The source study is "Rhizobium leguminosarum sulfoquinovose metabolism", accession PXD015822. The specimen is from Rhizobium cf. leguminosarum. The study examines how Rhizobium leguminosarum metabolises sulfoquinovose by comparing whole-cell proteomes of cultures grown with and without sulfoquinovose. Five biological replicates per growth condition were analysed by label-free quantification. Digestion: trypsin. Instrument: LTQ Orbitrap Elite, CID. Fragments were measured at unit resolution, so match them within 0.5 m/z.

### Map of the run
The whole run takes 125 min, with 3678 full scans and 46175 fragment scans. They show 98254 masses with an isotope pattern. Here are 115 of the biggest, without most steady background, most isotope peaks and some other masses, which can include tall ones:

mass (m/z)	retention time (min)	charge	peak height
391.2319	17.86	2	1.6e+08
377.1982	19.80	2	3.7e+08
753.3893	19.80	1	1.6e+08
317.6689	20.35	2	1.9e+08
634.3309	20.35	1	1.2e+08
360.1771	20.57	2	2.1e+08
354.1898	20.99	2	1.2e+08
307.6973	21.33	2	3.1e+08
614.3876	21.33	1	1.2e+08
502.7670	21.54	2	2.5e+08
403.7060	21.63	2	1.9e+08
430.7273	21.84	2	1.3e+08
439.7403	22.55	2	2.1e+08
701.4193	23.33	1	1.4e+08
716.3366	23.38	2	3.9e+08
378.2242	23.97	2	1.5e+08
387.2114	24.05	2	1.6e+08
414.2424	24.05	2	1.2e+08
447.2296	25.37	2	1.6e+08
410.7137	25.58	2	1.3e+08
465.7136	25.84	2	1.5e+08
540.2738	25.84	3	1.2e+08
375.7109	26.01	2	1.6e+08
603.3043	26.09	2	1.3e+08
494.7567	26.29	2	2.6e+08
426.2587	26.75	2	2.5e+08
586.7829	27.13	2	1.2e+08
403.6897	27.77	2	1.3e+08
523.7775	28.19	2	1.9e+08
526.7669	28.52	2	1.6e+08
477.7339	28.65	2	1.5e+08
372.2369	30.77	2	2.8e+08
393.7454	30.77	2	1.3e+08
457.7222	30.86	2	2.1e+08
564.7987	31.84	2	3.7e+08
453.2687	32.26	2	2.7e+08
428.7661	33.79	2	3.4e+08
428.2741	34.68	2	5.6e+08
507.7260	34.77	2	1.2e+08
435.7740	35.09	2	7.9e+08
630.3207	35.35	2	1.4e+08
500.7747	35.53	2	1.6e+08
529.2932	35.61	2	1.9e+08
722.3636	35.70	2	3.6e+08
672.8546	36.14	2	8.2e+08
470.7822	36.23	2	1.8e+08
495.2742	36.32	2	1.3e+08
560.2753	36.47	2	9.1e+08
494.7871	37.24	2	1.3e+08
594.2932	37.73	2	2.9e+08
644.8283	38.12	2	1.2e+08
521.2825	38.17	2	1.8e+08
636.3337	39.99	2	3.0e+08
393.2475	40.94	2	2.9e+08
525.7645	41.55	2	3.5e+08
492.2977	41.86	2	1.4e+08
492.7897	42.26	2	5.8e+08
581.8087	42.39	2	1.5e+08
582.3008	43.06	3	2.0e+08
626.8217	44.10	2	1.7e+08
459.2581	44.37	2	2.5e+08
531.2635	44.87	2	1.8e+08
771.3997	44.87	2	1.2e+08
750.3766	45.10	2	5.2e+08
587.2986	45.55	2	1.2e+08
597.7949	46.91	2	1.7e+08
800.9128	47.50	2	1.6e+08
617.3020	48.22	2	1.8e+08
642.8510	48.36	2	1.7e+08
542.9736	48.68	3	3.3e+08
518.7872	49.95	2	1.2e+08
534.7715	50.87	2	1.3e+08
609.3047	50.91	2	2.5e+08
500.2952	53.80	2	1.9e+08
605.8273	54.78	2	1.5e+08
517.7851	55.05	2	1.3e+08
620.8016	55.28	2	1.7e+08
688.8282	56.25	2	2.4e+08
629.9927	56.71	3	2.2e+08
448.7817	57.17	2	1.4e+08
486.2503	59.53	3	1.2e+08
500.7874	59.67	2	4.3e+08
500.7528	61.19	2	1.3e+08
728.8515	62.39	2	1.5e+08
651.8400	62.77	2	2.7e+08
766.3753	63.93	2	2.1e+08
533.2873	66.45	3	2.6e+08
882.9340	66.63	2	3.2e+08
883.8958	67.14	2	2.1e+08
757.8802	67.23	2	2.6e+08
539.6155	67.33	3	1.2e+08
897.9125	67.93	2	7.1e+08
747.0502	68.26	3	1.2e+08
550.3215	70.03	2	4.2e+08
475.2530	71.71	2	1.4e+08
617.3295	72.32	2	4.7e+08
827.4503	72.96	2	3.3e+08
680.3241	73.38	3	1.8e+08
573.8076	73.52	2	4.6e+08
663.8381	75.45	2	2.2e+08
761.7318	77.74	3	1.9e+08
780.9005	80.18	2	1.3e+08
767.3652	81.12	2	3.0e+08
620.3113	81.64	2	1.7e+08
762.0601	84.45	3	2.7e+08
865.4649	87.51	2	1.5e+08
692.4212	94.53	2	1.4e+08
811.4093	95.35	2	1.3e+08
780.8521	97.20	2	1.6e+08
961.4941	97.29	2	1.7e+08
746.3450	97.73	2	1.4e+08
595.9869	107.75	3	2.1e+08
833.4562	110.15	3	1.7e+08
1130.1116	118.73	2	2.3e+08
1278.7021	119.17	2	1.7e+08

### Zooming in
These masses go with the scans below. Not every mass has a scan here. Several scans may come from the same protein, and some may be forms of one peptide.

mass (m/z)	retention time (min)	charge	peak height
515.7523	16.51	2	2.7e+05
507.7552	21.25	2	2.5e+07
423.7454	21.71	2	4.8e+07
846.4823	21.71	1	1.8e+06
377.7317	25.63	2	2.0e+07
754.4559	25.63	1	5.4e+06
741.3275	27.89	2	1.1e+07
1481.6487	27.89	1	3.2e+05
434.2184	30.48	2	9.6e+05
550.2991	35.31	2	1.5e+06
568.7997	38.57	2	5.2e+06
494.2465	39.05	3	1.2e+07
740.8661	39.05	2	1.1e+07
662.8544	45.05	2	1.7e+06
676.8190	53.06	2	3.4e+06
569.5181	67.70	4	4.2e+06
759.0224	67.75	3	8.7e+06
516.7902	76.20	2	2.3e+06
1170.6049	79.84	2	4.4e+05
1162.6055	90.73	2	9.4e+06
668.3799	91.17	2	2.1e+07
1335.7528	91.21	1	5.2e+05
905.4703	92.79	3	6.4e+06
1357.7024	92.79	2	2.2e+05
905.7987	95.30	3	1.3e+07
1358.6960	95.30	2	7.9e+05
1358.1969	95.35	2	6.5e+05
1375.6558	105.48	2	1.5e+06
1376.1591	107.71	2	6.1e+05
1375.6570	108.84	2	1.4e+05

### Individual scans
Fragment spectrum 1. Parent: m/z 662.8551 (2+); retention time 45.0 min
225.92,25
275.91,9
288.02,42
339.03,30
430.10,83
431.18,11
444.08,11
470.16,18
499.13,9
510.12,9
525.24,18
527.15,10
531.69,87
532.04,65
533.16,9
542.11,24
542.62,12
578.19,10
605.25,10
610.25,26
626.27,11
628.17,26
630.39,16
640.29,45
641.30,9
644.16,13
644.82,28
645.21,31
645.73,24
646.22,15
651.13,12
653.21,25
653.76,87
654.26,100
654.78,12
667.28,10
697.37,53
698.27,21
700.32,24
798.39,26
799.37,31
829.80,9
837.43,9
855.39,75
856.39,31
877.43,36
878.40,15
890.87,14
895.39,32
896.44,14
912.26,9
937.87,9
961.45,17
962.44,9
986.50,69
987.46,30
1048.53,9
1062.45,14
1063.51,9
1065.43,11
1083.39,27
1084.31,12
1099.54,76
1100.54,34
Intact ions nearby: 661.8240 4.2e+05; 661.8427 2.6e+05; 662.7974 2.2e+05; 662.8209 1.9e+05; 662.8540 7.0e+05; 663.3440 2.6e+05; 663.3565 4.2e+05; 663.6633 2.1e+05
Proposed peptides:
1) PQIMGTGPIPASR (99%)
Source protein: Beta-ketothiolase (HLI17_05710, A0A7Y2W482, Rhizobium laguerreae)
Labelled peaks: 430.10 y4, 640.29 y6, 697.37 y7, 798.39 y8, 855.39 y9, 986.50 y10, 1099.54 y11, 225.92 b2, 339.03 b3, 470.16 b4, 527.15 b5, 628.17 b6, 895.39 b9, 525.24 y5-H2O, 510.12 b5-NH3, 610.25 b6-H2O, 667.28 b7-H2O, 877.43 b9-H2O, 499.13 a5, 654.26 prec-H2O²⁺, 431.18 y4 M+1, 641.30 y6 M+1, 698.27 y7 M+1, 856.39 y9 M+1, 896.44 b9 M+1, 987.46 y10 M+1, 1100.54 y11 M+1

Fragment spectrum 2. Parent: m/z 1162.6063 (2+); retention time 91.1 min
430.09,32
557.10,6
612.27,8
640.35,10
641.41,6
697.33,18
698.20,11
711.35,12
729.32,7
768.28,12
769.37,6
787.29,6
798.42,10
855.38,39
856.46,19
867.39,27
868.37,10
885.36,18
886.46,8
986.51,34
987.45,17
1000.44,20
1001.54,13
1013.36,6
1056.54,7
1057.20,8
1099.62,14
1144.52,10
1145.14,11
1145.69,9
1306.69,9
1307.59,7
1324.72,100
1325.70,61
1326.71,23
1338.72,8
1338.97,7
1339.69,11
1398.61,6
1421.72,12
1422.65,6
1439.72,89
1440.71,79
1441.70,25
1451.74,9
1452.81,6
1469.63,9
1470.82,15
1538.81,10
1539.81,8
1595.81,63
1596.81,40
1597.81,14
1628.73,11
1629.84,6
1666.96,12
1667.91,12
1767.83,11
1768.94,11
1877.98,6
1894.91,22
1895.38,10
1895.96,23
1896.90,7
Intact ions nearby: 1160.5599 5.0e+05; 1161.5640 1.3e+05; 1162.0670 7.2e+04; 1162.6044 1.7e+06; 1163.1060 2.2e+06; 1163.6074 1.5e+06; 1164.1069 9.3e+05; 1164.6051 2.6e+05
Compared with scan 1, the neutral mass is about 999.50 Da heavier. Recurring here: that scan's y4, y6, y7, y8, y9, y10 and y11. Moved by the same mass: that scan's b3 to 1338.72 (b13 here), b4 to 1469.63 (b14 here), b9 to 1894.91 (b19 here).
Proposed peptides:
1) IVSWATAGVDPQIMGTGPIPASR (99%)
Source protein: Beta-ketothiolase (HLI17_05710, A0A7Y2W482, Rhizobium laguerreae)
Labelled peaks: 430.09 y4, 640.35 y6, 697.33 y7, 798.42 y8, 855.38 y9, 986.51 y10, 1099.62 y11, 1324.72 y13, 1439.72 y14, 1538.81 y15, 1595.81 y16, 1767.83 y18, 1056.54 y21²⁺, 729.32 b7, 885.36 b9, 1000.44 b10, 1338.72 b13, 1469.63 b14, 1894.91 b19, 1306.69 y13-H2O, 1421.72 y14-H2O, 711.35 b7-H2O, 768.28 b8-H2O, 867.39 b9-H2O, 1451.74 b14-H2O, 1877.98 b19-NH3, 1666.96 y17 or b17-H2O, 698.20 y7 M+1, 856.46 y9 M+1, 868.37 b9-H2O M+1, 886.46 b9 M+1, 987.45 y10 M+1, 1001.54 b10 M+1, 1325.70 y13 M+1, 1440.71 y14 M+1, 1539.81 y15 M+1, 1596.81 y16 M+1, 1768.94 y18 M+1

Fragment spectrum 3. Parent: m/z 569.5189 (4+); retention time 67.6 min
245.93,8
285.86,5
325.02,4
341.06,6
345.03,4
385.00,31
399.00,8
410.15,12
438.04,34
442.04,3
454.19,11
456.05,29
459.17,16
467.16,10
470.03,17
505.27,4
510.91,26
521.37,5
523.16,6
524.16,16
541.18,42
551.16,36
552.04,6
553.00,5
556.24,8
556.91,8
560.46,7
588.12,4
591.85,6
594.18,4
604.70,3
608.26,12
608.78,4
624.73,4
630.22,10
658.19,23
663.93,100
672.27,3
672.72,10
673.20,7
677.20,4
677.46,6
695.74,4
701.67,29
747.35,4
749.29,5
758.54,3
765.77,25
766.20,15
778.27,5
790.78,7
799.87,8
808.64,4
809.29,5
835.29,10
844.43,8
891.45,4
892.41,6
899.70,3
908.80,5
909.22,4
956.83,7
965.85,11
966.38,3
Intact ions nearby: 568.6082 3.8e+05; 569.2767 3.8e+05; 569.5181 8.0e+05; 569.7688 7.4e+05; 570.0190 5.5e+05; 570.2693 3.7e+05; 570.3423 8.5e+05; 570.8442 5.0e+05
Proposed peptides:
1) DGLTDAFHGYHMGITAENVAR (99%)
Source protein: Beta-ketothiolase (HLI17_05710, A0A7Y2W482, Rhizobium laguerreae)
Labelled peaks: 245.93 y2, 459.17 y4, 663.93 y18³⁺, 608.26 b11²⁺, 758.54 b14²⁺, 844.43 b16²⁺, 965.85 b18²⁺, 835.29 b16-H2O²⁺

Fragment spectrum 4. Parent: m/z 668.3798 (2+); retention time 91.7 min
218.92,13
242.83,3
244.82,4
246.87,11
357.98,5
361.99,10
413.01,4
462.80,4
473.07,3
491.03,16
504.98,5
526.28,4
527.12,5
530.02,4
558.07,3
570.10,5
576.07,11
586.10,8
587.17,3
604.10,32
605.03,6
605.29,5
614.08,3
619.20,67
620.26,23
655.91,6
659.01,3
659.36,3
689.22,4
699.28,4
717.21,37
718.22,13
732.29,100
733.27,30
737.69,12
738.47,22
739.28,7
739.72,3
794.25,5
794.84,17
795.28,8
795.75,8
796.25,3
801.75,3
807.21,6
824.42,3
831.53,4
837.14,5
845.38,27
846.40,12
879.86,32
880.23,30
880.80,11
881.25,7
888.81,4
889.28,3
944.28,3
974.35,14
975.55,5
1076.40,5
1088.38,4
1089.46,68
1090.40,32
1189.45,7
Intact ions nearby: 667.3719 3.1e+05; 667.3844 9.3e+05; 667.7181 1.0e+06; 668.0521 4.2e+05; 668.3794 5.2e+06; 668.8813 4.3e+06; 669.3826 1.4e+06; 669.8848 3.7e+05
Proposed peptides:
1) FVDEIIPYVIK (99%)
Source protein: Beta-ketothiolase (HLI17_05710, A0A7Y2W482, Rhizobium laguerreae)
Labelled peaks: 619.20 y5, 732.29 y6, 845.38 y7, 974.35 y8, 1089.46 y9, 246.87 b2, 361.99 b3, 491.03 b4, 604.10 b5, 717.21 b6, 1076.40 b9, 1189.45 b10, 473.07 b4-H2O, 586.10 b5-H2O, 699.28 b6-H2O, 218.92 a2, 576.07 a5, 689.22 a6, 659.36 prec-H2O²⁺, 587.17 b5-H2O M+1, 605.03 b5 M+1, 620.26 y5 M+1, 718.22 b6 M+1, 733.27 y6 M+1, 846.40 y7 M+1, 975.55 y8 M+1, 1090.40 y9 M+1

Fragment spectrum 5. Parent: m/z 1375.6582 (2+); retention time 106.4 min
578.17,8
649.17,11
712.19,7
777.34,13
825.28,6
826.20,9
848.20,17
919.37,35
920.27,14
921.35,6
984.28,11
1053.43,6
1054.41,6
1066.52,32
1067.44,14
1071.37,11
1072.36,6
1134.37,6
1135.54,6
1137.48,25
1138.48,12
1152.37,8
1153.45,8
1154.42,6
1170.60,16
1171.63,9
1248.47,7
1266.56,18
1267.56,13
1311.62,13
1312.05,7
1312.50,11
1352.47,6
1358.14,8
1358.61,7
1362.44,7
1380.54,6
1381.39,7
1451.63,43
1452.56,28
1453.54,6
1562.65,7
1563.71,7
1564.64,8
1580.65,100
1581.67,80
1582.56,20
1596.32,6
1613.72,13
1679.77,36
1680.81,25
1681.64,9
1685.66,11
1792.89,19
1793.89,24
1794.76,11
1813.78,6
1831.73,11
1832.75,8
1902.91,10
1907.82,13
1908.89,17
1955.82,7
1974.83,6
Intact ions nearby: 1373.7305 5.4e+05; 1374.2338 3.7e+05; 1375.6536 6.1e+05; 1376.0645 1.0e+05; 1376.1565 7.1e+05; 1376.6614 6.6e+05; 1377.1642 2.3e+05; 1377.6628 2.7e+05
Proposed peptides:
1) AGWSVNDLDLVEANEAFAAQAC(cam)AVTK (99%)
Source protein: Beta-ketothiolase (HLI17_05710, A0A7Y2W482, Rhizobium laguerreae)
Labelled peaks: 578.17 y5, 649.17 y6, 777.34 y7, 919.37 y9, 1066.52 y10, 1137.48 y11, 1266.56 y12, 1380.54 y13, 1451.63 y14, 1580.65 y15, 1679.77 y16, 1792.89 y17, 1907.82 y18, 1311.62 y24²⁺, 1071.37 b10, 1170.60 b11, 1613.72 b15, 1831.73 b17, 1902.91 b18, 1248.47 y12-H2O, 1562.65 y15-H2O, 712.19 b7-H2O, 825.28 b8-H2O, 826.20 b8-NH3, 1053.43 b10-H2O, 1152.37 b11-H2O, 1153.45 b11-NH3, 1352.47 b13-H2O, 1813.78 b17-H2O, 1955.82 b19-H2O, 920.27 y9 M+1, 1067.44 y10 M+1, 1072.36 b10 M+1, 1138.48 y11 M+1, 1154.42 b11-NH3 M+1, 1171.63 b11 M+1, 1267.56 y12 M+1, 1452.56 y14 M+1, 1581.67 y15 M+1, 1680.81 y16 M+1, 1793.89 y17 M+1, 1832.75 b17 M+1, 1908.89 y18 M+1

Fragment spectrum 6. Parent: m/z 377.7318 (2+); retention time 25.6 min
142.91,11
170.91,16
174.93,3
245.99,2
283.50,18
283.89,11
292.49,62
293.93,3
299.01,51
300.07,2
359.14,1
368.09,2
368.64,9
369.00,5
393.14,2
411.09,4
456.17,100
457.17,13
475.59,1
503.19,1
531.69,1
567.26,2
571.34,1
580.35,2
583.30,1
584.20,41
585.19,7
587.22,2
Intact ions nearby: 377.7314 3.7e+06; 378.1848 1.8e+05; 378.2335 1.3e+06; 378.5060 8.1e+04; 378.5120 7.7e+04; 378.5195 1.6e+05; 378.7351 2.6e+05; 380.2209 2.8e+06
Proposed peptides:
1) GIQPLAR (95%)
Source protein: Beta-ketothiolase (HLI17_05710, A0A7Y2W482, Rhizobium laguerreae)
Labelled peaks: 174.93 y1, 245.99 y2, 359.14 y3, 456.17 y4, 584.20 y5, 292.49 y5²⁺, 170.91 b2, 299.01 b3, 567.26 y5-NH3, 142.91 a2, 368.64 prec-H2O²⁺, 457.17 y4 M+1, 585.19 y5 M+1

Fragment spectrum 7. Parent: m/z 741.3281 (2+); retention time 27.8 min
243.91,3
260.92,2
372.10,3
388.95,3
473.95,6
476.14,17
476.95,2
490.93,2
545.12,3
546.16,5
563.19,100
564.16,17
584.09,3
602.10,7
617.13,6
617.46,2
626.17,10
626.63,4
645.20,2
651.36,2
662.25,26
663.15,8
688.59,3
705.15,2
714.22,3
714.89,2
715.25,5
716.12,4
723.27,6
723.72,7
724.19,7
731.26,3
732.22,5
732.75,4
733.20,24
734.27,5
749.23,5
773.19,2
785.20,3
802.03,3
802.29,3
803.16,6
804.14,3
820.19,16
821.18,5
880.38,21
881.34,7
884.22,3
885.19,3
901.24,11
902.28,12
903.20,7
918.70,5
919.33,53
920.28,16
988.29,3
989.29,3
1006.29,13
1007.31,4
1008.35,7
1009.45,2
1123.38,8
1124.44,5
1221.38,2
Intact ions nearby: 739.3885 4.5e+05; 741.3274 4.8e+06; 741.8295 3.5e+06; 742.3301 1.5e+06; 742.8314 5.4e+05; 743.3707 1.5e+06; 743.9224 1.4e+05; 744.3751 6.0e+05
Proposed peptides:
1) DDQDQFAVSSQNK (99%)
Source protein: Beta-ketothiolase (HLI17_05710, A0A7Y2W482, Rhizobium laguerreae)
Labelled peaks: 260.92 y2, 476.14 y4, 563.19 y5, 662.25 y6, 733.20 y7, 880.38 y8, 1008.35 y9, 1123.38 y10, 626.17 y11²⁺, 473.95 b4, 602.10 b5, 749.23 b6, 820.19 b7, 919.33 b8, 1006.29 b9, 1221.38 b11, 372.10 y3-NH3, 545.12 y5-H2O, 546.16 y5-NH3, 645.20 y6-NH3, 715.25 y7-H2O, 584.09 b5-H2O, 802.29 b7-H2O, 803.16 b7-NH3, 901.24 b8-H2O, 902.28 b8-NH3, 988.29 b9-H2O, 476.95 y4 M+1, 564.16 y5 M+1, 663.15 y6 M+1, 734.27 y7 M+1, 804.14 b7-NH3 M+1, 821.18 b7 M+1, 881.34 y8 M+1, 903.20 b8-NH3 M+1, 920.28 b8 M+1, 1007.31 b9 M+1, 1009.45 y9 M+1, 1124.44 y10 M+1

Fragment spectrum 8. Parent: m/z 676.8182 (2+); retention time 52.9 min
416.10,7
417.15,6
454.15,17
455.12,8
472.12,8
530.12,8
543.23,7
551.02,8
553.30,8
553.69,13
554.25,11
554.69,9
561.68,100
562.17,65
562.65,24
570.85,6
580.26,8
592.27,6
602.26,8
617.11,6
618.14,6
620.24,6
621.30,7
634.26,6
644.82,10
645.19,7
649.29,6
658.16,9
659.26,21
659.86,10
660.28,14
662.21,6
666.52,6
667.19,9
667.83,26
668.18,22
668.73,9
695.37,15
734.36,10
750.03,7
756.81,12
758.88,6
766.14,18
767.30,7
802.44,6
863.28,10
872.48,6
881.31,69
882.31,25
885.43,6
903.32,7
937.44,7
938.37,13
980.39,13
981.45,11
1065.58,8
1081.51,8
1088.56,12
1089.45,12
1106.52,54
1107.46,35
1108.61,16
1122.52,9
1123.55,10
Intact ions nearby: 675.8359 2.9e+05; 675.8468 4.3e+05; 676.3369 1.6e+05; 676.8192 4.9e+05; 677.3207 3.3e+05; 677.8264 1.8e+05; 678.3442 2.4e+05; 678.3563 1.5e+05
Proposed peptides:
1) GDVTVDADEYIR (99%)
Source protein: Beta-ketothiolase (HLI17_05710, A0A7Y2W482, Rhizobium laguerreae)
Labelled peaks: 580.26 y4, 695.37 y5, 766.14 y6, 881.31 y7, 980.39 y8, 1081.51 y9, 472.12 b5, 658.16 b7, 562.17 y4-H2O, 863.28 y7-H2O, 454.15 b5-H2O, 667.83 prec-H2O²⁺, 767.30 y6 M+1, 882.31 y7 M+1

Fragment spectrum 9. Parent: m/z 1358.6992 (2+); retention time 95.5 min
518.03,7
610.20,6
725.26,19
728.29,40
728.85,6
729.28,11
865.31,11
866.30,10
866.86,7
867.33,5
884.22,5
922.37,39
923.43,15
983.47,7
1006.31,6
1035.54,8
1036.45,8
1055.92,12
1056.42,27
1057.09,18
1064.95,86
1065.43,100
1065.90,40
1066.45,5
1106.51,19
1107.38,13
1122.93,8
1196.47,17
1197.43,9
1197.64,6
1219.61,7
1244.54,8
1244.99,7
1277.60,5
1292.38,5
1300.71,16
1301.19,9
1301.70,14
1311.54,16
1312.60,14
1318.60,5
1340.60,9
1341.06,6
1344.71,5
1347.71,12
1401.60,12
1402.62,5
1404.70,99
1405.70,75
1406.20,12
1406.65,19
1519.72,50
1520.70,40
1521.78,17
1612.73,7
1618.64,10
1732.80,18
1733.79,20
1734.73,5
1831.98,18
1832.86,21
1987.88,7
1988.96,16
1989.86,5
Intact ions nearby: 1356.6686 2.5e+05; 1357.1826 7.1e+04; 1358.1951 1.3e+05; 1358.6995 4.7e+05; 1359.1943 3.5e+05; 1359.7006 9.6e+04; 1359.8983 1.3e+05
Proposed peptides:
1) DLGWDPSIVNVN(deam)GGAIAIGHPIGASGAR picked at isotope +1 (90%)
Source protein: Beta-ketothiolase (HLI17_05710, A0A7Y2W482, Rhizobium laguerreae)
Labelled peaks: 728.29 y8, 865.31 y9, 922.37 y10, 1035.54 y11, 1106.51 y12, 1219.61 y13, 1347.71 y15, 1404.70 y16, 1519.72 y17, 1618.64 y18, 1732.80 y19, 866.86 y19²⁺, 1831.98 y20, 1065.43 y23²⁺, 1244.54 y26²⁺, 1300.71 y27²⁺, 884.22 b8, 983.47 b9, 1196.47 b11, 1311.54 b12, 1987.88 b20, 1340.60 a13, 923.43 y10 M+1, 1107.38 y12 M+1, 1197.43 b11 M+1, 1312.60 b12 M+1, 1405.70 y16 M+1, 1520.70 y17 M+1, 1733.79 y19 M+1

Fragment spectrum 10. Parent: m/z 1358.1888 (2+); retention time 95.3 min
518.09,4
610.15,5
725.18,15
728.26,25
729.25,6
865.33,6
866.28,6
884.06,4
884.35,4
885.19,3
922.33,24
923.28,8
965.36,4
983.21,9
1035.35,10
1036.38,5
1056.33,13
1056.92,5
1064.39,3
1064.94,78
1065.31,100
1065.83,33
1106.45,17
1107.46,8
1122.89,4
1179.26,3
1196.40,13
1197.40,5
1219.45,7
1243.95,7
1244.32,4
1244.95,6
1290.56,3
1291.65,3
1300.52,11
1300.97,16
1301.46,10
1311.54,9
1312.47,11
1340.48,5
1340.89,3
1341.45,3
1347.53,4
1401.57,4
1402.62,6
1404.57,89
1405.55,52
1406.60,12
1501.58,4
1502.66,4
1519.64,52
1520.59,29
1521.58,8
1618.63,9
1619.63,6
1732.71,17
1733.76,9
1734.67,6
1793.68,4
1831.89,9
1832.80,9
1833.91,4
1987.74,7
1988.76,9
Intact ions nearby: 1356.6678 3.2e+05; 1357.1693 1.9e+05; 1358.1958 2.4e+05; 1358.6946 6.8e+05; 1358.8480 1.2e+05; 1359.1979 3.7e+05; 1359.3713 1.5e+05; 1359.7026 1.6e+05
Proposed peptides:
1) DLGWDPSIVNVN(deam)GGAIAIGHPIGASGAR (98%)
Source protein: Beta-ketothiolase (HLI17_05710, A0A7Y2W482, Rhizobium laguerreae)
Labelled peaks: 518.09 y6, 728.26 y8, 865.33 y9, 922.33 y10, 1035.35 y11, 1106.45 y12, 1219.45 y13, 1290.56 y14, 1347.53 y15, 1404.57 y16, 1519.64 y17, 1618.63 y18, 1732.71 y19, 1831.89 y20, 1065.31 y23²⁺, 1243.95 y26²⁺, 1300.97 y27²⁺, 884.35 b8, 983.21 b9, 1196.40 b11, 1311.54 b12, 1793.68 b18, 1987.74 b20, 1501.58 y17-H2O, 1502.66 y17-NH3, 866.28 b8-H2O, 965.36 b9-H2O, 1179.26 b11-NH3, 1340.48 a13, 729.25 y8 M+1, 923.28 y10 M+1, 1036.38 y11 M+1, 1107.46 y12 M+1, 1197.40 b11 M+1, 1291.65 y14 M+1, 1405.55 y16 M+1, 1520.59 y17 M+1, 1619.63 y18 M+1, 1733.76 y19 M+1, 1988.76 b20 M+1

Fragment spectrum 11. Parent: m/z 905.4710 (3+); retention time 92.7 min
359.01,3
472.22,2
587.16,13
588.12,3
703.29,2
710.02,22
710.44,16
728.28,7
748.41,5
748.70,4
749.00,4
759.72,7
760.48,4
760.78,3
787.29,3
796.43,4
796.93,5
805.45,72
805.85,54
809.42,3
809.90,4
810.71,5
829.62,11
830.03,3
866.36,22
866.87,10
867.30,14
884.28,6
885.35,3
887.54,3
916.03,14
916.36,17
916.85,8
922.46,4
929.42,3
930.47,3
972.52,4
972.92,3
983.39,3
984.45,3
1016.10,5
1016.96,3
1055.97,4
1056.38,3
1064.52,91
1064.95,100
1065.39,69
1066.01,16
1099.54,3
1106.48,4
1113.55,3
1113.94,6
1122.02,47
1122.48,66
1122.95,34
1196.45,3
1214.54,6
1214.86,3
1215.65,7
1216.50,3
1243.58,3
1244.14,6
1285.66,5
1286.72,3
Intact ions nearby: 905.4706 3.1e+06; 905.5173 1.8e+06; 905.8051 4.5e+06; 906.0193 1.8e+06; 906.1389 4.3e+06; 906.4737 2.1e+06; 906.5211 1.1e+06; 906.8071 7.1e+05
Against scan 10, the neutral mass is about 0.97 Da lighter. The peaks in common include scan 10's b8, b9, b11, y8, y10, y12, y23²⁺ and y26²⁺.
Proposed peptides:
1) DLGWDPSIVNVNGGAIAIGHPIGASGAR (99%)
Source protein: Beta-ketothiolase (HLI17_05710, A0A7Y2W482, Rhizobium laguerreae)
Labelled peaks: 728.28 y8, 922.46 y10, 1106.48 y12, 809.42 y18²⁺, 866.87 y19²⁺, 916.03 y20²⁺, 972.52 y21²⁺, 1016.10 y22²⁺, 1064.95 y23²⁺, 710.02 y23³⁺, 1122.48 y24²⁺, 1243.58 y26²⁺, 829.62 y26³⁺, 472.22 b4, 587.16 b5, 884.28 b8, 983.39 b9, 1196.45 b11, 588.12 b5 M+1, 885.35 b8 M+1

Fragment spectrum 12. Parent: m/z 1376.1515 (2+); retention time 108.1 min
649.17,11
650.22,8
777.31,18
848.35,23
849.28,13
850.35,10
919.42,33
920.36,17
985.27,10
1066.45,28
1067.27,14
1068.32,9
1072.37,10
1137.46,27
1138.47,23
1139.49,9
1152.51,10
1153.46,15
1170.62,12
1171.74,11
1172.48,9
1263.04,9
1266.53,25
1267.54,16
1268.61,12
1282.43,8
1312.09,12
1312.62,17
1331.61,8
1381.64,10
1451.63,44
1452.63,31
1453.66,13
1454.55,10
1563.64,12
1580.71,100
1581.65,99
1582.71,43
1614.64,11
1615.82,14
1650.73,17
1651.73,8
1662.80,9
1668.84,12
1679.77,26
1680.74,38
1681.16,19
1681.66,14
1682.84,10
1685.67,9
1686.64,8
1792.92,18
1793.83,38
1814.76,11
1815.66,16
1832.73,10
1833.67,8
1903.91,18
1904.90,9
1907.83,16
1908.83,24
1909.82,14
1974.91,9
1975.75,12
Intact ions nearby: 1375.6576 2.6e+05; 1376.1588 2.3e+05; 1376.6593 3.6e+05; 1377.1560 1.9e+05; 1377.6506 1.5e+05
Compared with scan 5, the neutral mass is about 0.99 Da heavier. Shared peaks include scan 5's b11, y6, y7, y9, y10, y11, y12 and y24²⁺.
Proposed peptides:
1) AGWSVNDLDLVEAN(deam)EAFAAQAC(cam)AVTK (80%)
2) AGWSVN(deam)DLDLVEANEAFAAQAC(cam)AVTK (15%)
Source protein: Beta-ketothiolase (HLI17_05710, A0A7Y2W482, Rhizobium laguerreae)
Labelled peaks (first sequence): 649.17 y6, 777.31 y7, 848.35 y8, 919.42 y9, 1066.45 y10, 1137.46 y11, 1266.53 y12, 1381.64 y13, 1452.63 y14, 1581.65 y15, 1680.74 y16, 1793.83 y17, 1908.83 y18, 1312.09 y24²⁺, 1170.62 b11, 1614.64 b15, 1685.67 b16, 1832.73 b17, 1903.91 b18, 1974.91 b19, 1563.64 y15-H2O, 1331.61 y25-H2O²⁺, 1152.51 b11-H2O, 1153.46 b11-NH3, 1814.76 b17-H2O, 1815.66 b17-NH3, 849.28 y8 M+1, 920.36 y9 M+1, 1067.27 y10 M+1, 1138.47 y11 M+1, 1171.74 b11 M+1, 1267.54 y12 M+1, 1453.66 y14 M+1, 1582.71 y15 M+1, 1615.82 b15 M+1, 1686.64 b16 M+1, 1833.67 b17 M+1, 1904.90 b18 M+1, 1909.82 y18 M+1, 1975.75 b19 M+1

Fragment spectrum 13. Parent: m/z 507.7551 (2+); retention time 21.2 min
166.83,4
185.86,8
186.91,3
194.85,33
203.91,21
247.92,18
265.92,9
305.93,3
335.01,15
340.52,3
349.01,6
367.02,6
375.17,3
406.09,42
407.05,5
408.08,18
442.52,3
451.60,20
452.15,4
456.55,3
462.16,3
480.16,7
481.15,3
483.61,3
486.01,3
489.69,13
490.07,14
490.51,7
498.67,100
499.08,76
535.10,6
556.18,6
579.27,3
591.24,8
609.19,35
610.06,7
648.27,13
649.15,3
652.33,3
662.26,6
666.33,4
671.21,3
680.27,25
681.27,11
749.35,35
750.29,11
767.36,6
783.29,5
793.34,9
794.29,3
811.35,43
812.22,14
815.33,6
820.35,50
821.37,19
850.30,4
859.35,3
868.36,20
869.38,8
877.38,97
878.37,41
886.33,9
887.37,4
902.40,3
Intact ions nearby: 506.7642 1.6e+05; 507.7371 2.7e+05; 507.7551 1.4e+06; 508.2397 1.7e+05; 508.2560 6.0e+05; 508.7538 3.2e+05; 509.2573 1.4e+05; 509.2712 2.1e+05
Proposed peptides:
1) HGATLEAMGK (50%)
2) HGATIEAMGK (50%)
Source protein: Beta-ketothiolase (HLI17_05710, A0A7Y2W482, Rhizobium laguerreae)
Labelled peaks (first sequence): 203.91 y2, 335.01 y3, 406.09 y4, 535.10 y5, 648.27 y6, 749.35 y7, 375.17 y7²⁺, 820.35 y8, 877.38 y9, 265.92 b3, 367.02 b4, 480.16 b5, 609.19 b6, 680.27 b7, 811.35 b8, 868.36 b9, 859.35 y9-H2O, 247.92 b3-H2O, 349.01 b4-H2O, 462.16 b5-H2O, 591.24 b6-H2O, 662.26 b7-H2O, 793.34 b8-H2O, 850.30 b9-H2O, 452.15 a5, 783.29 a8, 498.67 prec-H2O²⁺, 407.05 y4 M+1, 481.15 b5 M+1, 610.06 b6 M+1, 649.15 y6 M+1, 681.27 b7 M+1, 750.29 y7 M+1, 794.29 b8-H2O M+1, 812.22 b8 M+1, 821.37 y8 M+1, 869.38 b9 M+1, 878.37 y9 M+1

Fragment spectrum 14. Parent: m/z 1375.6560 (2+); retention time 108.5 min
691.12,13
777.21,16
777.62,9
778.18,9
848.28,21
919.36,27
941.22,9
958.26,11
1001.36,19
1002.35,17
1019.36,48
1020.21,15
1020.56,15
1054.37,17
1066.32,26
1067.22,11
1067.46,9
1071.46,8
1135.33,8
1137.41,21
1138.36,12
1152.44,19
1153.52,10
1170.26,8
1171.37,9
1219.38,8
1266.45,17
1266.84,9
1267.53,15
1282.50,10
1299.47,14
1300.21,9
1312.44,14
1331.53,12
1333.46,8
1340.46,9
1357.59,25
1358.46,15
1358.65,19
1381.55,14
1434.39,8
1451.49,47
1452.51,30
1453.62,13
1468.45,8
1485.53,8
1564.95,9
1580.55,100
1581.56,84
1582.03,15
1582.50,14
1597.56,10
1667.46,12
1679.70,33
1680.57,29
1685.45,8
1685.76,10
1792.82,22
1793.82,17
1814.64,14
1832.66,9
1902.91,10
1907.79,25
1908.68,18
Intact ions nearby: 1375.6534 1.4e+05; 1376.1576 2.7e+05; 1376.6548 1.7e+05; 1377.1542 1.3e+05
Same precursor as scan 5, but 2 min later. The peaks in common include that scan's y10, y11, y12, y14, y15, y16, y17 and y18.
Proposed peptides:
1) AGWSVNDLDLVEANEAFAAQAC(cam)AVTK (99%)
Source protein: Beta-ketothiolase (HLI17_05710, A0A7Y2W482, Rhizobium laguerreae)
Labelled peaks: 777.21 y7, 848.28 y8, 919.36 y9, 1066.32 y10, 1137.41 y11, 1266.45 y12, 1451.49 y14, 1580.55 y15, 1679.70 y16, 1792.82 y17, 1907.79 y18, 958.26 b9, 1071.46 b10, 1299.47 b12, 941.22 b9-NH3, 1054.37 b10-NH3, 1152.44 b11-H2O, 1282.50 b12-NH3, 1814.64 b17-NH3, 1067.22 y10 M+1, 1138.36 y11 M+1, 1153.52 b11-H2O M+1, 1452.51 y14 M+1, 1581.56 y15 M+1, 1680.57 y16 M+1, 1793.82 y17 M+1, 1908.68 y18 M+1

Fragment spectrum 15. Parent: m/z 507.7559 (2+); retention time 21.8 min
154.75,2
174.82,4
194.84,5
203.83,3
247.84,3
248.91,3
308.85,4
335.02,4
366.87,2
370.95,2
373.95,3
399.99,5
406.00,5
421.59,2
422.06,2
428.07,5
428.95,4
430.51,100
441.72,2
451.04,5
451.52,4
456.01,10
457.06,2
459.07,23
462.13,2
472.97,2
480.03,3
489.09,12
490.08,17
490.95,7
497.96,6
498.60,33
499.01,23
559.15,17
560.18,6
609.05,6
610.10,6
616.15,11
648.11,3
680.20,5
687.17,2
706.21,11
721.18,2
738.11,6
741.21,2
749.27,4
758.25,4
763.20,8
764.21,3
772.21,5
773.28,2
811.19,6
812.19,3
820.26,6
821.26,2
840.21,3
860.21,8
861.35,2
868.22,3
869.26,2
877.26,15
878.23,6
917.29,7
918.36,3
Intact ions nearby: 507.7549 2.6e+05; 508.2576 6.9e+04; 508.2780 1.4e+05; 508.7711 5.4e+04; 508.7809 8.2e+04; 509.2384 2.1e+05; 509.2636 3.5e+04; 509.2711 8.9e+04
Proposed peptides:
1) HGATLEAMGK (50%)
2) HGATIEAMGK (50%)
Source protein: Beta-ketothiolase (HLI17_05710, A0A7Y2W482, Rhizobium laguerreae)
Labelled peaks (first sequence): 335.02 y3, 648.11 y6, 749.27 y7, 820.26 y8, 877.26 y9, 194.84 b2, 480.03 b5, 609.05 b6, 680.20 b7, 811.19 b8, 868.22 b9, 462.13 b5-H2O, 840.21 a9, 498.60 prec-H2O²⁺, 812.19 b8 M+1, 821.26 y8 M+1, 869.26 b9 M+1, 878.23 y9 M+1

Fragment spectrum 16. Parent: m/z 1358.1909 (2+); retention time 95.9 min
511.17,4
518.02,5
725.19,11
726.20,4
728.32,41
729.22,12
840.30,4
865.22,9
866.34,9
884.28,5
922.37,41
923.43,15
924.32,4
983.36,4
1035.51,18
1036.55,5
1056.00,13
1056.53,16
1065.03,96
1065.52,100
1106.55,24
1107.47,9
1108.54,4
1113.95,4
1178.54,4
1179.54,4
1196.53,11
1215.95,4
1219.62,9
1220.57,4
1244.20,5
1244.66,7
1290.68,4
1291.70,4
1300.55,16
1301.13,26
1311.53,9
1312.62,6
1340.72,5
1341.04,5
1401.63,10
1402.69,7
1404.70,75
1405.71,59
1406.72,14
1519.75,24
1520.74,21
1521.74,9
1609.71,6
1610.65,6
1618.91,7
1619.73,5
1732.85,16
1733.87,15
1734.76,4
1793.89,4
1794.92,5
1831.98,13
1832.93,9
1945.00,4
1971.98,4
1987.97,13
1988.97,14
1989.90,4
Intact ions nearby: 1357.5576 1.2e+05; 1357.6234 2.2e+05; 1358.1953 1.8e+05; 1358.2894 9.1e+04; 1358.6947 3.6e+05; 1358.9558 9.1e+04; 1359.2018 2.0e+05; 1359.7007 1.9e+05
The same precursor as scan 10. Shared peaks include scan 10's y16, y17, y18, y19, y20, y23²⁺, y26²⁺ and y27²⁺.
Proposed peptides:
1) DLGWDPSIVNVN(deam)GGAIAIGHPIGASGAR (98%)
Source protein: Beta-ketothiolase (HLI17_05710, A0A7Y2W482, Rhizobium laguerreae)
Labelled peaks: 728.32 y8, 865.22 y9, 922.37 y10, 1035.51 y11, 1106.55 y12, 1219.62 y13, 1290.68 y14, 1404.70 y16, 1519.75 y17, 1618.91 y18, 1732.85 y19, 1831.98 y20, 1945.00 y21, 1065.52 y23²⁺, 1244.20 y26²⁺, 1301.13 y27²⁺, 884.28 b8, 983.36 b9, 1196.53 b11, 1311.53 b12, 1609.71 b16, 1793.89 b18, 1987.97 b20, 1056.00 y23-H2O²⁺, 866.34 b8-H2O, 1178.54 b11-H2O, 1179.54 b11-NH3, 1340.72 a13, 729.22 y8 M+1, 923.43 y10 M+1, 1036.55 y11 M+1, 1107.47 y12 M+1, 1220.57 y13 M+1, 1291.70 y14 M+1, 1312.62 b12 M+1, 1405.71 y16 M+1, 1520.74 y17 M+1, 1610.65 b16 M+1, 1619.73 y18 M+1, 1733.87 y19 M+1, 1794.92 b18 M+1, 1832.93 y20 M+1, 1988.97 b20 M+1

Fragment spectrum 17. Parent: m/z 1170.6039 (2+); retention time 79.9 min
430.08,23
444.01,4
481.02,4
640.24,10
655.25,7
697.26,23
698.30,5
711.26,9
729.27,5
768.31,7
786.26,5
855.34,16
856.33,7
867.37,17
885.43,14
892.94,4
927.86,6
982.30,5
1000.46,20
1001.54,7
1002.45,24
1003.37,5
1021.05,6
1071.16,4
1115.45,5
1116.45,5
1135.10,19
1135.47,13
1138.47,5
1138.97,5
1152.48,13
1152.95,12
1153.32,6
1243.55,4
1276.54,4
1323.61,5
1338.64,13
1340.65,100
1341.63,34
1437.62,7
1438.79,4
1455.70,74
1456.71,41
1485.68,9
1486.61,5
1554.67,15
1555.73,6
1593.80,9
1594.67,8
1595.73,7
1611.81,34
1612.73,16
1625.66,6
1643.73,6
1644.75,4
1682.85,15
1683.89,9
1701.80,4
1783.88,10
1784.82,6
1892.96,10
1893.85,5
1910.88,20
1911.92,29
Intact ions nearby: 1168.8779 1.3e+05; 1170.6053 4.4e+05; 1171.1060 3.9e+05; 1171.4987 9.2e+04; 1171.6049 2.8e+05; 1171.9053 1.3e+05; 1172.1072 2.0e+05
Compared with scan 2, the neutral mass is about 16.00 Da heavier. Recurring here: scan 2's b7, b9, b10, b13, y4, y7 and y9. Shifted by that mass: that scan's b14 to 1485.68, b19 to 1910.88, y10 to 1002.45, y11 to 1115.45, y13 to 1340.65.
Proposed peptides:
1) IVSWATAGVDPQIM(ox)GTGPIPASR (99%)
Source protein: Beta-ketothiolase (HLI17_05710, A0A7Y2W482, Rhizobium laguerreae)
Labelled peaks: 430.08 y4, 697.26 y7, 855.34 y9, 1002.45 y10, 1115.45 y11, 1243.55 y12, 1340.65 y13, 1455.70 y14, 1554.67 y15, 1611.81 y16, 1682.85 y17, 1783.88 y18, 927.86 y19²⁺, 1021.05 y20²⁺, 729.27 b7, 786.26 b8, 885.43 b9, 1000.46 b10, 1338.64 b13, 1485.68 b14, 1643.73 b16, 1910.88 b19, 1323.61 y13-NH3, 1437.62 y14-H2O, 1593.80 y16-H2O, 711.26 b7-H2O, 768.31 b8-H2O, 867.37 b9-H2O, 982.30 b10-H2O, 1625.66 b16-H2O, 1892.96 b19-H2O, 640.24 y6 or b6-H2O, 698.30 y7 M+1, 856.33 y9 M+1, 1001.54 b10 M+1, 1003.37 y10 M+1, 1116.45 y11 M+1, 1341.63 y13 M+1, 1438.79 y14-H2O M+1, 1456.71 y14 M+1, 1486.61 b14 M+1, 1555.73 y15 M+1, 1612.73 y16 M+1, 1644.75 b16 M+1, 1683.89 y17 M+1, 1784.82 y18 M+1, 1911.92 b19 M+1

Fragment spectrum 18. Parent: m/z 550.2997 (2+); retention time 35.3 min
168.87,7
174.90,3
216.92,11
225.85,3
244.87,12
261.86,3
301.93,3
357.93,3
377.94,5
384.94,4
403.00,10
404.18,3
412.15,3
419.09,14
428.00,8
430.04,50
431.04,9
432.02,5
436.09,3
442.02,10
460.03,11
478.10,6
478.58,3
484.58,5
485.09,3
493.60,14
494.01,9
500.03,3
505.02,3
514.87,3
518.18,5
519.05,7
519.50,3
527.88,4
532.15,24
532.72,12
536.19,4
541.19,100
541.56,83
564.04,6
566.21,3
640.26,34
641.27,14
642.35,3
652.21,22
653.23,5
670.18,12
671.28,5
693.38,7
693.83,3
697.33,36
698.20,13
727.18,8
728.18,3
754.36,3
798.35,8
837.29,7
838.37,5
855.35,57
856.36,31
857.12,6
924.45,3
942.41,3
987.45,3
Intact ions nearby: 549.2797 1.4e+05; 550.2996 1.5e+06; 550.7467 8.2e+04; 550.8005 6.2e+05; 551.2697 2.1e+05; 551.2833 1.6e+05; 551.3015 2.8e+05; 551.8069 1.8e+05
Compared with scan 1, the neutral mass is about 225.11 Da lighter. The peaks in common include scan 1's y4, y6, y7, y8 and y9. Shifted by that mass: that scan's b5 to 301.93 (b3 here), b6 to 403.00 (b4 here), b9 to 670.18 (b7 here).
Proposed peptides:
1) IMGTGPIPASR (99%)
Source protein: Beta-ketothiolase (HLI17_05710, A0A7Y2W482, Rhizobium laguerreae)
Labelled peaks: 174.90 y1, 261.86 y2, 430.04 y4, 640.26 y6, 697.33 y7, 798.35 y8, 855.35 y9, 428.00 y9²⁺, 493.60 y10²⁺, 301.93 b3, 403.00 b4, 460.03 b5, 670.18 b7, 412.15 y4-H2O, 837.29 y9-H2O, 419.09 y9-H2O²⁺, 384.94 b4-H2O, 442.02 b5-H2O, 652.21 b7-H2O, 216.92 a2, 244.87 b2 or y2-NH3, 541.19 prec-H2O²⁺, 404.18 b4 M+1, 431.04 y4 M+1, 641.27 y6 M+1, 653.23 b7-H2O M+1, 671.28 b7 M+1, 698.20 y7 M+1, 856.36 y9 M+1

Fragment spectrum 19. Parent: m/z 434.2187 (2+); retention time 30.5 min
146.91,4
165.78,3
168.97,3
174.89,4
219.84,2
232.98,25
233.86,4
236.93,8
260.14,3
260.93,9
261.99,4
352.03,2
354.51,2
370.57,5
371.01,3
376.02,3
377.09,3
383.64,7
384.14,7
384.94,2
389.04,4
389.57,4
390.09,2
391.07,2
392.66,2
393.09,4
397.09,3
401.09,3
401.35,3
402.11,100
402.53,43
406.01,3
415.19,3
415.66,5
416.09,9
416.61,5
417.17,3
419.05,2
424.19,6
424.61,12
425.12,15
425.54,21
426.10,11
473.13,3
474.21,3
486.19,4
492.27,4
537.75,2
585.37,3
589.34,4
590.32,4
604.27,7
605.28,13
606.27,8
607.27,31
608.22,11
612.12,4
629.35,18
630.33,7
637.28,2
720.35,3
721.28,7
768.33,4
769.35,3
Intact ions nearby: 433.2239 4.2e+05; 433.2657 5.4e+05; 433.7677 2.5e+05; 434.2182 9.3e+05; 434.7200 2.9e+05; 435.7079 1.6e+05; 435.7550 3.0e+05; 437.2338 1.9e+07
Proposed peptides:
1) M(ox)IDTMIK (99%)
Source protein: Beta-ketothiolase (HLI17_05710, A0A7Y2W482, Rhizobium laguerreae)
Labelled peaks: 260.14 y2, 492.27 y4, 607.27 y5, 720.35 y6, 260.93 b2, 376.02 b3, 721.28 b6, 589.34 y5-H2O, 232.98 a2, 425.12 prec-H2O²⁺

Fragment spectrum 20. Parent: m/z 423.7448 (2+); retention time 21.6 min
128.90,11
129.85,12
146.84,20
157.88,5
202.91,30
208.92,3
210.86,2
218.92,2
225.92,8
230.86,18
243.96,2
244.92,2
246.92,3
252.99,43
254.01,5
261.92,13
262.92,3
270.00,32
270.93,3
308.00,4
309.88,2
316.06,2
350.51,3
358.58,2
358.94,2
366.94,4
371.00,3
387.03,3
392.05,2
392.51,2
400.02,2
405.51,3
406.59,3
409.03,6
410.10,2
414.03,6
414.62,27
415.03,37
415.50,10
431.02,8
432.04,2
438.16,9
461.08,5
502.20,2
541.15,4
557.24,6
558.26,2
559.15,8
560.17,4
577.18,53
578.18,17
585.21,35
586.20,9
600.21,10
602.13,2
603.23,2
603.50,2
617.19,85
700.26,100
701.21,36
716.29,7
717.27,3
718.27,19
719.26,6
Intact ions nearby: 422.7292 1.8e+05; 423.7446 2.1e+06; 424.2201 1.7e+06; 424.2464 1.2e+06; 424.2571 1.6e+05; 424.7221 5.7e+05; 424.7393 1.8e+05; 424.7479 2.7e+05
Proposed peptides:
1) LRPAFDK (98%)
Source protein: Beta-ketothiolase (HLI17_05710, A0A7Y2W482, Rhizobium laguerreae)
Labelled peaks: 146.84 y1, 261.92 y2, 409.03 y3, 577.18 y5, 270.00 b2, 438.16 b4, 585.21 b5, 700.26 b6, 128.90 y1-H2O, 243.96 y2-H2O, 392.05 y3-NH3, 559.15 y5-H2O, 716.29 y6-NH3, 252.99 b2-NH3, 557.24 a5, 415.03 prec-H2O²⁺, 410.10 y3 M+1, 578.18 y5 M+1, 586.20 b5 M+1, 701.21 b6 M+1, 717.27 y6-NH3 M+1

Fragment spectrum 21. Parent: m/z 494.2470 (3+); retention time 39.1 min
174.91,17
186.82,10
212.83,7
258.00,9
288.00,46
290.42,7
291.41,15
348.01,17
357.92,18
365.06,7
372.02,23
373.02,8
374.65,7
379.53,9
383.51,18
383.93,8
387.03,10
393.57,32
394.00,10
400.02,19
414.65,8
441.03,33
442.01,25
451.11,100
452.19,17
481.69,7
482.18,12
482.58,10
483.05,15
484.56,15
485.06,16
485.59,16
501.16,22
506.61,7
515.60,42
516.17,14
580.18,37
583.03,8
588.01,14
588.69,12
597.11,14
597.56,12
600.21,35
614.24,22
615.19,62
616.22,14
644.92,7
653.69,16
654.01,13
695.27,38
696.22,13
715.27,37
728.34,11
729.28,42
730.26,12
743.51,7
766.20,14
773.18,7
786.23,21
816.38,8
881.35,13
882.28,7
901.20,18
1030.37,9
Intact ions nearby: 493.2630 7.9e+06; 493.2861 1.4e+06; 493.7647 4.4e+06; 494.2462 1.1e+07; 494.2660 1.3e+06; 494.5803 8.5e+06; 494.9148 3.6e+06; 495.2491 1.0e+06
Compared with scan 8, the neutral mass is about 128.10 Da heavier. The peaks in common include scan 8's y4, y5, y6 and y7. Shifted by that mass: that scan's b5 to 600.21 (b6 here), b7 to 786.23 (b8 here).
Proposed peptides:
1) KGDVTVDADEYIR (99%)
Source protein: Beta-ketothiolase (HLI17_05710, A0A7Y2W482, Rhizobium laguerreae)
Labelled peaks: 174.91 y1, 288.00 y2, 451.11 y3, 580.18 y4, 290.42 y4²⁺, 695.27 y5, 348.01 y5²⁺, 766.20 y6, 383.51 y6²⁺, 881.35 y7, 441.03 y7²⁺, 400.02 b4, 501.16 b5, 600.21 b6, 715.27 b7, 357.92 b7²⁺, 786.23 b8, 393.57 b8²⁺, 901.20 b9, 1030.37 b10, 515.60 b10²⁺, 597.11 b11²⁺, 653.69 b12²⁺, 374.65 y6-H2O²⁺, 481.69 y8-H2O²⁺, 483.05 b5-H2O, 506.61 b10-H2O²⁺, 452.19 y3 M+1, 696.22 y5 M+1, 882.28 y7 M+1

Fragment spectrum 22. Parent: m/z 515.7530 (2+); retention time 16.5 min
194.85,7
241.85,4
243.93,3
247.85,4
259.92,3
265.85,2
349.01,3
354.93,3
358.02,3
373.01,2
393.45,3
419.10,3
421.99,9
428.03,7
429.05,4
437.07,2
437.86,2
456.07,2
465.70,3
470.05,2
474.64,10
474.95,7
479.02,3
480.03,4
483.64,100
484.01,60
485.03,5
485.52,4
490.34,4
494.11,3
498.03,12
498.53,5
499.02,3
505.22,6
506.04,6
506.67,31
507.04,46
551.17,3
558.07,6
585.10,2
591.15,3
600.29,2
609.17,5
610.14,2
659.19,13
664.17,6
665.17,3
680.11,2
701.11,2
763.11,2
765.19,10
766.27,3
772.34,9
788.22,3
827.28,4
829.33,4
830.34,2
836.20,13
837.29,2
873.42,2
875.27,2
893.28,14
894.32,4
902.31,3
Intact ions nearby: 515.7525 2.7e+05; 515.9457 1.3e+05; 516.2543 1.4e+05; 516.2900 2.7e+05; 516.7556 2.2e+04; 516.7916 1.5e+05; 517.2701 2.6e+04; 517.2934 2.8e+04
Proposed peptides:
1) HGATLEAM(ox)GK (50%)
2) HGATIEAM(ox)GK (50%)
Source protein: Beta-ketothiolase (HLI17_05710, A0A7Y2W482, Rhizobium laguerreae)
Labelled peaks (first sequence): 421.99 y4, 551.17 y5, 664.17 y6, 765.19 y7, 836.20 y8, 893.28 y9, 194.85 b2, 480.03 b5, 609.17 b6, 680.11 b7, 827.28 b8, 875.27 y9-H2O, 247.85 b3-H2O, 349.01 b4-H2O, 591.15 b6-H2O, 507.04 prec-H2O²⁺, 610.14 b6 M+1, 665.17 y6 M+1, 766.27 y7 M+1, 837.29 y8 M+1, 894.32 y9 M+1

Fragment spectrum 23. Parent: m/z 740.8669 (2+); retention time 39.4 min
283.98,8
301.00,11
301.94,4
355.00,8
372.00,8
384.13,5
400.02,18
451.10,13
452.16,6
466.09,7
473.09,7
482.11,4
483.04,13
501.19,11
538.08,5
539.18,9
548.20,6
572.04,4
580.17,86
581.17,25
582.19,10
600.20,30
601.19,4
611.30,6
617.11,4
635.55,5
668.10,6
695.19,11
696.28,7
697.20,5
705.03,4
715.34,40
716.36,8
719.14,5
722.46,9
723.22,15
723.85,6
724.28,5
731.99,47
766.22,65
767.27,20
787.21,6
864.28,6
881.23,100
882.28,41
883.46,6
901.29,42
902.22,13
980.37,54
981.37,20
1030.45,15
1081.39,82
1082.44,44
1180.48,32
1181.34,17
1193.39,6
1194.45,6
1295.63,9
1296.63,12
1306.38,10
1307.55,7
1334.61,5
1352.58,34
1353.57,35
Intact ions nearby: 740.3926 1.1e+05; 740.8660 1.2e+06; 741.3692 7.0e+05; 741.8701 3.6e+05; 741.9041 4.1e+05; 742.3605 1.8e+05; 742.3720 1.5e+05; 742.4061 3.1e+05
The same neutral mass as scan 21, in a different charge state and at about the same time. The peaks in common include scan 21's b7, b9, b10, y3, y4, y5, y6 and y7.
Proposed peptides:
1) KGDVTVDADEYIR (99%)
Source protein: Beta-ketothiolase (HLI17_05710, A0A7Y2W482, Rhizobium laguerreae)
Labelled peaks: 451.10 y3, 580.17 y4, 695.19 y5, 766.22 y6, 881.23 y7, 980.37 y8, 1081.39 y9, 1180.48 y10, 1295.63 y11, 1352.58 y12, 301.00 b3, 400.02 b4, 501.19 b5, 600.20 b6, 715.34 b7, 901.29 b9, 1030.45 b10, 1193.39 b11, 1306.38 b12, 864.28 y7-NH3, 1334.61 y12-H2O, 283.98 b3-NH3, 483.04 b5-H2O, 473.09 a5, 731.99 prec-H2O²⁺, 581.17 y4 M+1, 601.19 b6 M+1, 716.36 b7 M+1, 767.27 y6 M+1, 882.28 y7 M+1, 902.22 b9 M+1, 981.37 y8 M+1, 1082.44 y9 M+1, 1181.34 y10 M+1, 1194.45 b11 M+1, 1307.55 b12 M+1, 1353.57 y12 M+1

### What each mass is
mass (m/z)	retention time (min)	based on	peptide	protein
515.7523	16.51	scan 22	HGATLEAM(ox)GK (I or L uncertain)	Beta-ketothiolase (A0A7Y2W482)
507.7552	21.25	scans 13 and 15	HGATLEAMGK (I or L uncertain)	Beta-ketothiolase (A0A7Y2W482)
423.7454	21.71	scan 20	LRPAFDK	Beta-ketothiolase (A0A7Y2W482)
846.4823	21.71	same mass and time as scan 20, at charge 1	LRPAFDK	Beta-ketothiolase (A0A7Y2W482)
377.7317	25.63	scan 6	GIQPLAR	Beta-ketothiolase (A0A7Y2W482)
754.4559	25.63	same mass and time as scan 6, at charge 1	GIQPLAR	Beta-ketothiolase (A0A7Y2W482)
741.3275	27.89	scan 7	DDQDQFAVSSQNK	Beta-ketothiolase (A0A7Y2W482)
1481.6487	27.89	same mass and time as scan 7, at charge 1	DDQDQFAVSSQNK	Beta-ketothiolase (A0A7Y2W482)
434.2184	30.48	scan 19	M(ox)IDTMIK	Beta-ketothiolase (A0A7Y2W482)
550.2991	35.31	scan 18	IMGTGPIPASR	Beta-ketothiolase (A0A7Y2W482)
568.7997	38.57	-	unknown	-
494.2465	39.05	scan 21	KGDVTVDADEYIR	Beta-ketothiolase (A0A7Y2W482)
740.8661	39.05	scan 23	KGDVTVDADEYIR	Beta-ketothiolase (A0A7Y2W482)
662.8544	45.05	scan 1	PQIMGTGPIPASR	Beta-ketothiolase (A0A7Y2W482)
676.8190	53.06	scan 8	GDVTVDADEYIR	Beta-ketothiolase (A0A7Y2W482)
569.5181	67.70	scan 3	DGLTDAFHGYHMGITAENVAR	Beta-ketothiolase (A0A7Y2W482)
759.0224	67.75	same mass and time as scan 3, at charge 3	DGLTDAFHGYHMGITAENVAR	Beta-ketothiolase (A0A7Y2W482)
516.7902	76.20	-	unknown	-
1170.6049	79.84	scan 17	IVSWATAGVDPQIM(ox)GTGPIPASR	Beta-ketothiolase (A0A7Y2W482)
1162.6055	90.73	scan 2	IVSWATAGVDPQIMGTGPIPASR	Beta-ketothiolase (A0A7Y2W482)
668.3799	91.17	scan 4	FVDEIIPYVIK	Beta-ketothiolase (A0A7Y2W482)
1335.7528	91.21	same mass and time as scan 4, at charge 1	FVDEIIPYVIK	Beta-ketothiolase (A0A7Y2W482)
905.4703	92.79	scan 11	DLGWDPSIVNVNGGAIAIGHPIGASGAR	Beta-ketothiolase (A0A7Y2W482)
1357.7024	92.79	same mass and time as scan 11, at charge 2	DLGWDPSIVNVNGGAIAIGHPIGASGAR	Beta-ketothiolase (A0A7Y2W482)
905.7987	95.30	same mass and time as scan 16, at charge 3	DLGWDPSIVNVN(deam)GGAIAIGHPIGASGAR	Beta-ketothiolase (A0A7Y2W482)
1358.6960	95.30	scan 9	DLGWDPSIVNVN(deam)GGAIAIGHPIGASGAR picked at isotope +1	Beta-ketothiolase (A0A7Y2W482)
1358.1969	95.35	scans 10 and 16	DLGWDPSIVNVN(deam)GGAIAIGHPIGASGAR	Beta-ketothiolase (A0A7Y2W482)
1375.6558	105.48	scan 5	AGWSVNDLDLVEANEAFAAQAC(cam)AVTK	Beta-ketothiolase (A0A7Y2W482)
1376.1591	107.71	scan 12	AGWSVNDLDLVEAN(deam)EAFAAQAC(cam)AVTK (site uncertain)	Beta-ketothiolase (A0A7Y2W482)
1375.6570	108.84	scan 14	AGWSVNDLDLVEANEAFAAQAC(cam)AVTK	Beta-ketothiolase (A0A7Y2W482)

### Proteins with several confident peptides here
- Scans 1, 2, 3, 4, 5, 6, 7, 8, 9, 10, 11, 12, 13, 14, 15, 16, 17, 18, 19, 20, 21, 22 and 23: 14 peptides of Beta-ketothiolase (HLI17_05710, A0A7Y2W482, Rhizobium laguerreae). These scans cover residues 140-167, 174-186, 196-206, 209-238, 269-298 and 304-357 of its 393 residues.